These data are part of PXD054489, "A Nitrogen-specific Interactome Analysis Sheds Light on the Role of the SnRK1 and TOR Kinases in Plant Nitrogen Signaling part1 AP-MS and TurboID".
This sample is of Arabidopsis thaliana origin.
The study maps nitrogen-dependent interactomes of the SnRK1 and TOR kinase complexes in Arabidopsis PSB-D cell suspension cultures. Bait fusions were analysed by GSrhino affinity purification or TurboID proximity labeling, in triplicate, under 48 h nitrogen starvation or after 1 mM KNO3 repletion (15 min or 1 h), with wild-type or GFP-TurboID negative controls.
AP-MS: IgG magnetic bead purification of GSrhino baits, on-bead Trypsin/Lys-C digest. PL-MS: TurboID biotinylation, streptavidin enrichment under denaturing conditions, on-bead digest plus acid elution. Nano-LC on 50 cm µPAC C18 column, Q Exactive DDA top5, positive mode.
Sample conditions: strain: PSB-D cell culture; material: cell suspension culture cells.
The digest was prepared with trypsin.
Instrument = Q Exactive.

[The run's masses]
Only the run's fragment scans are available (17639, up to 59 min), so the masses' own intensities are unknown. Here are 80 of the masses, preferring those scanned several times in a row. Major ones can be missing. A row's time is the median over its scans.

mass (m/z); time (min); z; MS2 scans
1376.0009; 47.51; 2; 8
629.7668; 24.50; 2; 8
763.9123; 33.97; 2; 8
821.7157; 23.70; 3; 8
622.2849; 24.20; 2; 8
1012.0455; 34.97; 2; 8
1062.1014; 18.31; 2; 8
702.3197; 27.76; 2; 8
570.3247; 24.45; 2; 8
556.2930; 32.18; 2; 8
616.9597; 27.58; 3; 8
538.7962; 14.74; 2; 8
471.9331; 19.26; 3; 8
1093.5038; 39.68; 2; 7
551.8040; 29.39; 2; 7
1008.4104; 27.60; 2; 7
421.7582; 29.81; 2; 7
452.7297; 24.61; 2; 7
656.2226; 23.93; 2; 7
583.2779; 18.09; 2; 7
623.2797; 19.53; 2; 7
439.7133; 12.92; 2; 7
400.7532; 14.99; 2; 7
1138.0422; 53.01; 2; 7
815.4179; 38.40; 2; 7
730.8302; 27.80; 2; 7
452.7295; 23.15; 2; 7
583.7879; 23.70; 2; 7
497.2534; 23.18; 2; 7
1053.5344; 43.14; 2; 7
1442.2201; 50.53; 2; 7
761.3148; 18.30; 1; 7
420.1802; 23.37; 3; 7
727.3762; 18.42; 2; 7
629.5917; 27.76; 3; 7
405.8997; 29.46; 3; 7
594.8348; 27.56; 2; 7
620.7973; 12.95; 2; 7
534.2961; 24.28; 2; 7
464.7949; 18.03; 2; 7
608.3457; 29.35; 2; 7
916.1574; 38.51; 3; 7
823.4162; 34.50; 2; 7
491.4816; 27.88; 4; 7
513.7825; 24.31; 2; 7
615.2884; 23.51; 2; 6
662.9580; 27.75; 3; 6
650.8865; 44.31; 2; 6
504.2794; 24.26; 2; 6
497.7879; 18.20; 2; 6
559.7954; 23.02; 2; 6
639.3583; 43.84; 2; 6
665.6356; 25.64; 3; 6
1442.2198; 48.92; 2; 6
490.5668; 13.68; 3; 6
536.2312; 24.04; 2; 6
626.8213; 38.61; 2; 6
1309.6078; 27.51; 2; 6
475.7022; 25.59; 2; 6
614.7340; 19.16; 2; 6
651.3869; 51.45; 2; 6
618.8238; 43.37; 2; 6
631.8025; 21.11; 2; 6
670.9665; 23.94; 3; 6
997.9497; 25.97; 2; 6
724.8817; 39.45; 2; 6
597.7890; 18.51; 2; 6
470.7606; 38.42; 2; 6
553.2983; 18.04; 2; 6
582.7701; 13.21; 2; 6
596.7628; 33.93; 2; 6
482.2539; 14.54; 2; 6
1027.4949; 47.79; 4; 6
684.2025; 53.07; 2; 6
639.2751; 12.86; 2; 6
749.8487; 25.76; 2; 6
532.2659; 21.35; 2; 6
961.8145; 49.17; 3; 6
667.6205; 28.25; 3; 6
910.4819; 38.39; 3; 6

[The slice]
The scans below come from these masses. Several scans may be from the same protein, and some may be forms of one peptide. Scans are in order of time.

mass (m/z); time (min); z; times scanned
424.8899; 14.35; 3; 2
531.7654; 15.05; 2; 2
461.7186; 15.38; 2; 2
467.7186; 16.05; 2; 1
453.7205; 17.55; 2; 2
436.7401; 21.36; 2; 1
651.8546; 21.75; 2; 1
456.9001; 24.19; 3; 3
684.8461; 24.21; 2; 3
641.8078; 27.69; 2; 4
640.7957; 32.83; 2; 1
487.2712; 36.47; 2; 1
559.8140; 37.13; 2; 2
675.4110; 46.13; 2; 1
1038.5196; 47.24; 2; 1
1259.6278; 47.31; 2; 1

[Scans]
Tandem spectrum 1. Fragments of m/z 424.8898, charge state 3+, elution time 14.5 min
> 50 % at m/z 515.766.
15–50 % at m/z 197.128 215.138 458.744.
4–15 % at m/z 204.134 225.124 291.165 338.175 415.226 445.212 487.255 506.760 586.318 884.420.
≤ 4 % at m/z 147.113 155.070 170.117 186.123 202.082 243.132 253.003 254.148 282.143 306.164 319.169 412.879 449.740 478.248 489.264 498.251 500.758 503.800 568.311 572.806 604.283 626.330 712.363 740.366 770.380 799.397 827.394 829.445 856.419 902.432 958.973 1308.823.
Putative peptide: EIGGSSRPPTSGK
Chance of being right: 0.99
Peak assignments:
| m/z | ion |
|---|---|
| 147.113 | y1 |
| 186.123 | y2-H2O |
| 202.082 | int GGS |
| 204.134 | y2 |
| 215.138 | a2 |
| 225.124 | b2-H2O |
| 243.132 | b2 |
| 282.143 | b3-H2O |
| 291.165 | y3 |
| 415.226 | y8(2+) |
| 449.740 | y9-H2O(2+) |
| 458.744 | y9(2+) |
| 478.248 | y10-H2O(2+) |
| 487.255 | y10(2+) |
| 489.264 | y5 |
| 506.760 | y11-H2O(2+) |
| 515.766 | y11(2+) |
| 568.311 | y6-H2O |
| 586.318 | y6 |
| 829.445 | y8 |

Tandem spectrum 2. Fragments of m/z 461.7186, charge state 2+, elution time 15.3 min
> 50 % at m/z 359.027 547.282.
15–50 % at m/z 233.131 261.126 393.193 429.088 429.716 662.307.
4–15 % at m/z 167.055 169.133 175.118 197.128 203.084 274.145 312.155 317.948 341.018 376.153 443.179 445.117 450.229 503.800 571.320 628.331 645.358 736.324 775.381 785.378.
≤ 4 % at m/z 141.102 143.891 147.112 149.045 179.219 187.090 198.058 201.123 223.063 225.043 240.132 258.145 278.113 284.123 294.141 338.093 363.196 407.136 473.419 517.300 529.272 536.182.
Putative peptide: M(ox)LDPSTSR
Chance of being right: 0.99
Peak assignments:
| m/z | ion |
|---|---|
| 175.118 | y1 |
| 197.128 | b2-CH4SO |
| 233.131 | a2 |
| 261.126 | b2 |
| 274.145 | y5(2+) |
| 312.155 | b3-CH4SO |
| 363.196 | y3 |
| 376.153 | b3 |
| 429.716 | prec-CH4SO(2+) |
| 450.229 | y4 |
| 529.272 | y5-H2O |
| 547.282 | y5 |
| 662.307 | y6 |

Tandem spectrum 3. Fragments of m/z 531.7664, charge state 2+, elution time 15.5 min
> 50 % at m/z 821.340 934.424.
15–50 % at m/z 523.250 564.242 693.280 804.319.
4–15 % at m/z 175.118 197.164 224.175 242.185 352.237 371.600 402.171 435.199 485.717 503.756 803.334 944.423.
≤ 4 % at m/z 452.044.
Putative peptide: KLQEEMER
Chance of being right: 0.99
Peak assignments:
| m/z | ion |
|---|---|
| 175.118 | y1 |
| 224.175 | b2-H2O |
| 242.185 | b2 |
| 402.171 | y6-H2O(2+) |
| 435.199 | y3 |
| 523.250 | prec-NH3(2+) |
| 564.242 | y4 |
| 693.280 | y5 |
| 803.334 | y6-H2O |
| 804.319 | y6-NH3 |
| 821.340 | y6 |
| 934.424 | y7 |

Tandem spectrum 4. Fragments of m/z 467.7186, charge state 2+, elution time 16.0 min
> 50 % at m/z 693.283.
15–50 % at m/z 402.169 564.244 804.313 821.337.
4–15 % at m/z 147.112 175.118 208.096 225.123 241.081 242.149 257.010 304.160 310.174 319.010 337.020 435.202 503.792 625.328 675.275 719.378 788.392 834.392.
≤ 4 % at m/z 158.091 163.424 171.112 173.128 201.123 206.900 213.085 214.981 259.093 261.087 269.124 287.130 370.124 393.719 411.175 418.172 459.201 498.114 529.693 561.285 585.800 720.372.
Compared with scan 3, the neutral mass is about 128.10 Da lighter. The peaks in common include scan 3's y1, y3, y4, y5 and y6.
Putative peptide: LQEEMER
Chance of being right: 0.99
Peak assignments:
| m/z | ion |
|---|---|
| 158.091 | y1-NH3 |
| 175.118 | y1 |
| 225.123 | b2-NH3 |
| 241.081 | int EE-H2O |
| 242.149 | b2 |
| 259.093 | int EE |
| 261.087 | int EM |
| 287.130 | y2-NH3 |
| 304.160 | y2 |
| 402.169 | y6-H2O(2+) |
| 411.175 | y6(2+) |
| 418.172 | y3-NH3 |
| 435.202 | y3 |
| 459.201 | prec-NH3(2+) |
| 564.244 | y4 |
| 675.275 | y5-H2O |
| 693.283 | y5 |
| 804.313 | y6-NH3 |
| 821.337 | y6 |

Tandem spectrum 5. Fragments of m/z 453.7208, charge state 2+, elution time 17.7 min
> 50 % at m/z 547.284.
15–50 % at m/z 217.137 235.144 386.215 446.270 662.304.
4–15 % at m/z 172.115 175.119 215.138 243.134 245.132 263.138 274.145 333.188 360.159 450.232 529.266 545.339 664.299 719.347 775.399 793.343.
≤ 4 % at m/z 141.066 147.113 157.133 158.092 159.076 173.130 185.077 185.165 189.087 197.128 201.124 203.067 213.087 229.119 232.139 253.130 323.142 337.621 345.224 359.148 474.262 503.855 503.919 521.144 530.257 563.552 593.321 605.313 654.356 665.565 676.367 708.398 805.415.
Compared with scan 2, this peptide measures about 16.00 Da lighter. Shared peaks include scan 2's y1, y4, y5, y5(2+) and y6. Shifted by that mass: that scan's b2 to 245.132, b3 to 360.159.
Putative peptide: MLDPSTSR
Chance of being right: 0.98
Peak assignments:
| m/z | ion |
|---|---|
| 158.092 | y1-NH3 |
| 175.119 | y1 |
| 189.087 | int ST |
| 201.124 | int LD-CO |
| 213.087 | int DP |
| 217.137 | a2 |
| 229.119 | int LD |
| 245.132 | b2 |
| 274.145 | y5(2+) |
| 323.142 | y6-NH3(2+) |
| 360.159 | b3 |
| 450.232 | y4 |
| 530.257 | y5-NH3 |
| 547.284 | y5 |
| 662.304 | y6 |
| 775.399 | y7 |

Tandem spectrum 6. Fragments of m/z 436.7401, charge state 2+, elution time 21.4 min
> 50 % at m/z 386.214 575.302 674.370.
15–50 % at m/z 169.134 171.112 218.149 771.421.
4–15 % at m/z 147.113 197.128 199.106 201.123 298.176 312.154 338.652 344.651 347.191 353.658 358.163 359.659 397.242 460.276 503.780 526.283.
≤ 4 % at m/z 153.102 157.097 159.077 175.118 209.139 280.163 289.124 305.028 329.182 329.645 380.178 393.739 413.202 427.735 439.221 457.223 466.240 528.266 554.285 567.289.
Putative peptide: TPVDIEAK
Chance of being right: 0.99
Peak assignments:
| m/z | ion |
|---|---|
| 147.113 | y1 |
| 169.134 | int PV-CO |
| 171.112 | a2 |
| 197.128 | int PV |
| 199.106 | b2 |
| 201.123 | y2-NH3 |
| 218.149 | y2 |
| 280.163 | b3-H2O |
| 298.176 | b3 |
| 312.154 | int PVD |
| 329.182 | y3-H2O |
| 347.191 | y3 |
| 386.214 | y7(2+) |
| 413.202 | b4 |
| 427.735 | prec-H2O(2+) |
| 460.276 | y4 |
| 526.283 | b5 |
| 575.302 | y5 |
| 674.370 | y6 |
| 771.421 | y7 |

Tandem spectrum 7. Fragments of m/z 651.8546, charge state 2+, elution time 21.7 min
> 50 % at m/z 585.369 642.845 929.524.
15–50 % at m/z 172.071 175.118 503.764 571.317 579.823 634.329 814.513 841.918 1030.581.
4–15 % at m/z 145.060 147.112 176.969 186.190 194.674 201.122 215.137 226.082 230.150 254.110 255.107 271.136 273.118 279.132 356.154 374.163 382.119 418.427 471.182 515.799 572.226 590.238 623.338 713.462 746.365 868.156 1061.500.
Putative peptide: GSQTDTKPISLR
Chance of being right: 0.99
Peak assignments:
| m/z | ion |
|---|---|
| 145.060 | b2 |
| 175.118 | y1 |
| 201.122 | int IS |
| 230.150 | int TK |
| 255.107 | b3-H2O |
| 273.118 | b3 |
| 356.154 | b4-H2O |
| 374.163 | b4 |
| 471.182 | b5-H2O |
| 515.799 | y9(2+) |
| 571.317 | y10-NH3(2+) |
| 572.226 | b6-H2O |
| 579.823 | y10(2+) |
| 585.369 | y5 |
| 590.238 | b6 |
| 623.338 | y11(2+) |
| 642.845 | prec-H2O(2+) |
| 713.462 | y6 |
| 814.513 | y7 |
| 929.524 | y8 |
| 1030.581 | y9 |

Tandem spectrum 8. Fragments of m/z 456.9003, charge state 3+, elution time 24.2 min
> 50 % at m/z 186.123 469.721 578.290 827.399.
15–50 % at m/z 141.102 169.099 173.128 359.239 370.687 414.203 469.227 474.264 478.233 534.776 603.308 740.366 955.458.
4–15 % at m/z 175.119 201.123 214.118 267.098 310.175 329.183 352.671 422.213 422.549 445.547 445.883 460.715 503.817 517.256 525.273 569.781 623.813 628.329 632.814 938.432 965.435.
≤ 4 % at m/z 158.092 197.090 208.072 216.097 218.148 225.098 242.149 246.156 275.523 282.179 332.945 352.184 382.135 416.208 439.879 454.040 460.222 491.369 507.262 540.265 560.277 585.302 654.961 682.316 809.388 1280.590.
Putative peptide: NVSLQSHEDLAR
Chance of being right: 0.99
Peak assignments:
| m/z | ion |
|---|---|
| 158.092 | y1-NH3 |
| 173.128 | int SL-CO |
| 175.119 | y1 |
| 186.123 | a2 |
| 197.090 | b2-NH3 |
| 201.123 | int SL |
| 214.118 | b2 |
| 216.097 | int QS |
| 225.098 | int SH |
| 242.149 | int LQ |
| 246.156 | y2 |
| 329.183 | int SLQ |
| 359.239 | y3 |
| 370.687 | y6(2+) |
| 382.135 | int HED |
| 414.203 | y7(2+) |
| 469.227 | y8-H2O(2+) |
| 469.721 | y8-NH3(2+) |
| 474.264 | y4 |
| 478.233 | y8(2+) |
| 534.776 | y9(2+) |
| 569.781 | y10-NH3(2+) |
| 578.290 | y10(2+) |
| 585.302 | y5-H2O |
| 603.308 | y5 |
| 740.366 | y6 |
| 809.388 | y7-H2O |
| 827.399 | y7 |
| 938.432 | y8-NH3 |
| 955.458 | y8 |

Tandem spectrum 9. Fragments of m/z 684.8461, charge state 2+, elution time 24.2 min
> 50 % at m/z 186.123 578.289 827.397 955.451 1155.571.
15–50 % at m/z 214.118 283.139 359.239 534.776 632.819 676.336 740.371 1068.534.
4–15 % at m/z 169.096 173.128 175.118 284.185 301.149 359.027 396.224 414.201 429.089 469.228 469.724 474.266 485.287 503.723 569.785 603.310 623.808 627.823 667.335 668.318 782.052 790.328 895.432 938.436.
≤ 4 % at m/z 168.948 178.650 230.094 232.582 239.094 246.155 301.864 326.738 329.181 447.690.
Same neutral mass as scan 8, in a different charge state and at about the same time. Recurring here: that scan's y4, y5, y6, y7, y7(2+), y8, y9(2+) and y10(2+).
Putative peptide: NVSLQSHEDLAR
Chance of being right: 0.99
Peak assignments:
| m/z | ion |
|---|---|
| 175.118 | y1 |
| 186.123 | a2 |
| 214.118 | b2 |
| 246.155 | y2 |
| 283.139 | b3-H2O |
| 301.149 | b3 |
| 329.181 | int SLQ |
| 359.239 | y3 |
| 396.224 | b4-H2O |
| 414.201 | y7(2+) |
| 469.228 | y8-H2O(2+) |
| 469.724 | y8-NH3(2+) |
| 474.266 | y4 |
| 534.776 | y9(2+) |
| 569.785 | y10-NH3(2+) |
| 578.289 | y10(2+) |
| 603.310 | y5 |
| 627.823 | y11(2+) |
| 676.336 | prec-NH3(2+) |
| 740.371 | y6 |
| 827.397 | y7 |
| 895.432 | b8 |
| 938.436 | y8-NH3 |
| 955.451 | y8 |
| 1068.534 | y9 |
| 1155.571 | y10 |

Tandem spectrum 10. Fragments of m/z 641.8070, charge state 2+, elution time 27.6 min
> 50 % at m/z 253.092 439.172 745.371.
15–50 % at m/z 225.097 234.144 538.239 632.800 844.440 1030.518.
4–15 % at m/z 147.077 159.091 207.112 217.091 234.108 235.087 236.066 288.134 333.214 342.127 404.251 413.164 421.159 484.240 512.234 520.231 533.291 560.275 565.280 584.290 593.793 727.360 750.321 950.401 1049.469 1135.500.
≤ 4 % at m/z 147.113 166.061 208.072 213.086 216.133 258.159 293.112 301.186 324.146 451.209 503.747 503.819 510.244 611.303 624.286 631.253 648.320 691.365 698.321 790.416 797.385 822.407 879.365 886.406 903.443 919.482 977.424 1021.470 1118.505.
Putative peptide: DHWVPDEAVSK
Chance of being right: 0.99
Peak assignments:
| m/z | ion |
|---|---|
| 147.113 | y1 |
| 159.091 | Imm-W |
| 213.086 | int PD |
| 216.133 | y2-H2O |
| 225.097 | a2 |
| 234.144 | y2 |
| 253.092 | b2 |
| 324.146 | int HW |
| 333.214 | y3 |
| 342.127 | int PDE |
| 404.251 | y4 |
| 413.164 | int PDEA |
| 421.159 | b3-H2O |
| 439.172 | b3 |
| 510.244 | a4 |
| 512.234 | int PDEAV |
| 520.231 | b4-H2O |
| 533.291 | y5 |
| 538.239 | b4 |
| 584.290 | y10(2+) |
| 632.800 | prec-H2O(2+) |
| 648.320 | y6 |
| 727.360 | y7-H2O |
| 745.371 | y7 |
| 750.321 | b6 |
| 844.440 | y8 |
| 879.365 | b7 |
| 950.401 | b8 |
| 1021.470 | a9 |
| 1030.518 | y9 |
| 1049.469 | b9 |

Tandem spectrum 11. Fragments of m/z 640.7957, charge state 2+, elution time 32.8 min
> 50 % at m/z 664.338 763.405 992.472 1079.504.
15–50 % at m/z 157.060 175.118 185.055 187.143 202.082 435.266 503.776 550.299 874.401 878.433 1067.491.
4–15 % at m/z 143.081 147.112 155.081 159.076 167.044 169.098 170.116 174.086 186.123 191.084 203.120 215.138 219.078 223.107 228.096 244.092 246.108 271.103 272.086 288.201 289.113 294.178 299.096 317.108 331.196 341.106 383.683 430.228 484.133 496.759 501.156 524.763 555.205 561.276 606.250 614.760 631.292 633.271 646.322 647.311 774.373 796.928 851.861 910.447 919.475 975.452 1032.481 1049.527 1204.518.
Putative peptide: SNSNDVNDFLR
Chance of being right: 0.99
Peak assignments:
| m/z | ion |
|---|---|
| 174.086 | a2 |
| 175.118 | y1 |
| 185.055 | b2-NH3 |
| 202.082 | b2 |
| 271.103 | b3-H2O |
| 272.086 | b3-NH3 |
| 288.201 | y2 |
| 289.113 | b3 |
| 299.096 | int SND-H2O |
| 317.108 | int SND |
| 435.266 | y3 |
| 501.156 | b5-NH3 |
| 550.299 | y4 |
| 646.322 | y5-H2O |
| 647.311 | y5-NH3 |
| 664.338 | y5 |
| 763.405 | y6 |
| 878.433 | y7 |
| 975.452 | y8-NH3 |
| 992.472 | y8 |
| 1079.504 | y9 |

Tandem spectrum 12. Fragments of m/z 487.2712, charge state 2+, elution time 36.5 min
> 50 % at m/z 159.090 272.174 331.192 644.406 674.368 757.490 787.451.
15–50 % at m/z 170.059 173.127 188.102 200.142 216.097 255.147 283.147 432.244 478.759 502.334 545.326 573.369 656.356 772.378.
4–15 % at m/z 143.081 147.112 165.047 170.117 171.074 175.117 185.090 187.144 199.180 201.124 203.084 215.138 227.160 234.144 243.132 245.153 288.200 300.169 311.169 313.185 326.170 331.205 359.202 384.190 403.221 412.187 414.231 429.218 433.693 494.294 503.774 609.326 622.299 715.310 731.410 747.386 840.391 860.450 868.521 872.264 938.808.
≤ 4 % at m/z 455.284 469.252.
Putative peptide: WLELTPSK
Chance of being right: 0.99
Peak assignments:
| m/z | ion |
|---|---|
| 147.112 | y1 |
| 159.090 | Imm-W |
| 185.090 | int PS |
| 187.144 | int LT-CO |
| 215.138 | int LT |
| 234.144 | y2 |
| 243.132 | int LE |
| 272.174 | a2 |
| 300.169 | b2 |
| 313.185 | y3-H2O |
| 331.192 | y3 |
| 414.231 | y4-H2O |
| 432.244 | y4 |
| 478.759 | prec-NH3(2+) |
| 545.326 | y5 |
| 656.356 | y6-H2O |
| 674.368 | y6 |
| 787.451 | y7 |

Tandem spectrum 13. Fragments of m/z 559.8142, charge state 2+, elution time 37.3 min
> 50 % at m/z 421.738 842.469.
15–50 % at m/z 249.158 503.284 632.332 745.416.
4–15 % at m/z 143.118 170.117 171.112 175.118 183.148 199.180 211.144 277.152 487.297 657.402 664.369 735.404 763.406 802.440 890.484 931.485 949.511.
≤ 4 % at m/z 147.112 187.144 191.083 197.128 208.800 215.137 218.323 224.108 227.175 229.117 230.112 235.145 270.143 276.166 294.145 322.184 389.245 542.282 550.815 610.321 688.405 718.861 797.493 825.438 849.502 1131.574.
Putative peptide: IYPLENITR
Chance of being right: 0.99
Peak assignments:
| m/z | ion |
|---|---|
| 175.118 | y1 |
| 183.148 | int PL-CO |
| 187.144 | int IT-CO |
| 197.128 | int IT-H2O |
| 211.144 | int PL |
| 215.137 | int IT |
| 249.158 | a2 |
| 276.166 | y2 |
| 277.152 | b2 |
| 389.245 | y3 |
| 421.738 | y7(2+) |
| 503.284 | y4 |
| 632.332 | y5 |
| 745.416 | y6 |
| 825.438 | b7-H2O |
| 842.469 | y7 |

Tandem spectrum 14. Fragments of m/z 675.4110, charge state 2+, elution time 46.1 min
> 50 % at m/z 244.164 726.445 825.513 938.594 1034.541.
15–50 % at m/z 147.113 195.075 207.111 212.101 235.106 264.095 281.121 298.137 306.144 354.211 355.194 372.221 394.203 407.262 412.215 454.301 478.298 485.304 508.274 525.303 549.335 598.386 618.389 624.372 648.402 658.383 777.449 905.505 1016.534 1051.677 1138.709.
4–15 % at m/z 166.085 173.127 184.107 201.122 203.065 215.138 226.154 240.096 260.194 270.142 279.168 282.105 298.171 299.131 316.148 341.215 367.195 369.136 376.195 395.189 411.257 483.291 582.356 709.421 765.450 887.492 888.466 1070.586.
Putative peptide: NPSLLVQLLQPK
Chance of being right: 0.99
Peak assignments:
| m/z | ion |
|---|---|
| 147.113 | y1 |
| 173.127 | int SL-CO |
| 184.107 | a2 |
| 195.075 | b2-NH3 |
| 201.122 | int SL |
| 212.101 | b2 |
| 226.154 | y2-H2O |
| 244.164 | y2 |
| 281.121 | b3-H2O |
| 282.105 | b3-NH3 |
| 298.171 | int PSL |
| 299.131 | b3 |
| 341.215 | int LVQ |
| 354.211 | y3-H2O |
| 355.194 | y3-NH3 |
| 372.221 | y3 |
| 394.203 | b4-H2O |
| 395.189 | b4-NH3 |
| 411.257 | int PSLL |
| 412.215 | b4 |
| 454.301 | int LLVQ |
| 483.291 | int QLLQ |
| 485.304 | y4 |
| 508.274 | b5-NH3 |
| 525.303 | b5 |
| 598.386 | y5 |
| 618.389 | y11(2+) |
| 624.372 | b6 |
| 709.421 | y6-NH3 |
| 726.445 | y6 |
| 825.513 | y7 |
| 938.594 | y8 |
| 1051.677 | y9 |
| 1138.709 | y10 |
Apparently also in the isolation window: DSIEQEVAAFIK/2 at m/z 675.35, with b2 203.065, y2 260.194, b3 316.148, y3 407.262, y4 478.298, y5 549.335, y6 648.402, y7 777.449, y8 905.505, y9 1034.541

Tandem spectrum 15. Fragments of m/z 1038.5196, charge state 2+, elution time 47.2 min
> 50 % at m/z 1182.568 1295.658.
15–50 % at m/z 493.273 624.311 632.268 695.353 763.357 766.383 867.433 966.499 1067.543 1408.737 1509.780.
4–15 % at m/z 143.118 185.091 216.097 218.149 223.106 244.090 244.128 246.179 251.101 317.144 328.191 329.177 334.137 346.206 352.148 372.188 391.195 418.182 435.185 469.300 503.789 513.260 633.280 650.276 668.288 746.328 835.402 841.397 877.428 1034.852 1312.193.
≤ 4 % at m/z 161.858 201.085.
Putative peptide: SYTTNTLLDTVTAAMFQAK
Chance of being right: 0.99
Peak assignments:
| m/z | ion |
|---|---|
| 216.097 | int TN |
| 218.149 | y2 |
| 223.106 | a2 |
| 244.128 | int TAA |
| 251.101 | b2 |
| 317.144 | int TTN |
| 329.177 | y3-NH3 |
| 334.137 | b3-H2O |
| 346.206 | y3 |
| 352.148 | b3 |
| 435.185 | b4-H2O |
| 493.273 | y4 |
| 624.311 | y5 |
| 650.276 | b6-H2O |
| 668.288 | b6 |
| 695.353 | y6 |
| 763.357 | b7-H2O |
| 766.383 | y7 |
| 867.433 | y8 |
| 877.428 | b8-NH3 |
| 966.499 | y9 |
| 1067.543 | y10 |
| 1182.568 | y11 |
| 1295.658 | y12 |
| 1408.737 | y13 |
| 1509.780 | y14 |

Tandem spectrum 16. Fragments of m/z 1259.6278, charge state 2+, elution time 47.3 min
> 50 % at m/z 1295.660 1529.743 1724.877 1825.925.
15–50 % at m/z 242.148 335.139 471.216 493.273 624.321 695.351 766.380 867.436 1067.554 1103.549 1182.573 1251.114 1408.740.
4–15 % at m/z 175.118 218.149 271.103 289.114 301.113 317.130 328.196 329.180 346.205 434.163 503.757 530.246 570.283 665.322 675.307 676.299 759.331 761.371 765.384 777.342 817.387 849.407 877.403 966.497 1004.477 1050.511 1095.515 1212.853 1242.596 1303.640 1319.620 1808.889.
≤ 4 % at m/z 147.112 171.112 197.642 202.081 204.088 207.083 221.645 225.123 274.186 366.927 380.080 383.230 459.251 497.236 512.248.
Against scan 15, the neutral mass is about 442.22 Da heavier. The peaks in common include scan 15's y6, y7, y8, y9, y10, y11, y12 and y13.
Putative peptide: LQSNSYTTNTLLDTVTAAMFQAK
Chance of being right: 0.99
Peak assignments:
| m/z | ion |
|---|---|
| 147.112 | y1 |
| 202.081 | int SN |
| 218.149 | y2 |
| 225.123 | b2-NH3 |
| 242.148 | b2 |
| 271.103 | int SNS-H2O |
| 289.114 | int SNS |
| 328.196 | y3-H2O |
| 329.180 | b3 |
| 346.205 | y3 |
| 493.273 | y4 |
| 512.248 | b5-H2O |
| 530.246 | b5 |
| 624.321 | y5 |
| 675.307 | b6-H2O |
| 695.351 | y6 |
| 766.380 | y7 |
| 777.342 | b7-NH3 |
| 867.436 | y8 |
| 877.403 | b8-H2O |
| 966.497 | y9 |
| 1050.511 | y10-NH3 |
| 1067.554 | y10 |
| 1182.573 | y11 |
| 1251.114 | prec-NH3(2+) |
| 1295.660 | y12 |
| 1408.740 | y13 |
| 1724.877 | y16 |
| 1808.889 | y17-NH3 |
| 1825.925 | y17 |

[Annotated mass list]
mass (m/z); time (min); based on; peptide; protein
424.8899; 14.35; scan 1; EIGGSSRPPTSGK; FREE1
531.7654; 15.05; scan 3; KLQEEMER; FREE1
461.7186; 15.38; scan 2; M(ox)LDPSTSR; FREE1
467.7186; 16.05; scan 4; LQEEMER; FREE1
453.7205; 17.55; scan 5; MLDPSTSR; FREE1
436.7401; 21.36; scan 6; TPVDIEAK; FREE1
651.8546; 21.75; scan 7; GSQTDTKPISLR; GRDP1
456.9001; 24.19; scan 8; NVSLQSHEDLAR; FREE1
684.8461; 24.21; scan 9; NVSLQSHEDLAR; FREE1
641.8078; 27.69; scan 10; DHWVPDEAVSK; FREE1
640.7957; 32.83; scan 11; SNSNDVNDFLR; HSFA8
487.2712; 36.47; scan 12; WLELTPSK; GRDP1
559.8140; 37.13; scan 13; IYPLENITR; FREE1
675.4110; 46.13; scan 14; NPSLLVQLLQPK; HSFA8
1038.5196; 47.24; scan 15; SYTTNTLLDTVTAAMFQAK; FREE1
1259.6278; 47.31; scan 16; LQSNSYTTNTLLDTVTAAMFQAK; FREE1

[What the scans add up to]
- Scans 1, 2, 3, 4, 5, 6, 8, 9, 10, 13, 15 and 16: 10 peptides of Protein FREE1 (FREE1, Q9ASS2). These scans cover residues 343-350, 354-362, 377-384, 388-423, 450-460 and 528-547 of its 601 residues.
- Scans 7 and 12: 2 peptides of Glycine-rich domain-containing protein 1 (GRDP1, Q9ZQ47). These scans cover residues 436-455 of its 819 residues.
- Scans 11 and 14: 2 peptides of Heat stress transcription factor A-8 (HSFA8, Q9S7U5). These scans cover residues 194-205 and 251-261 of its 374 residues.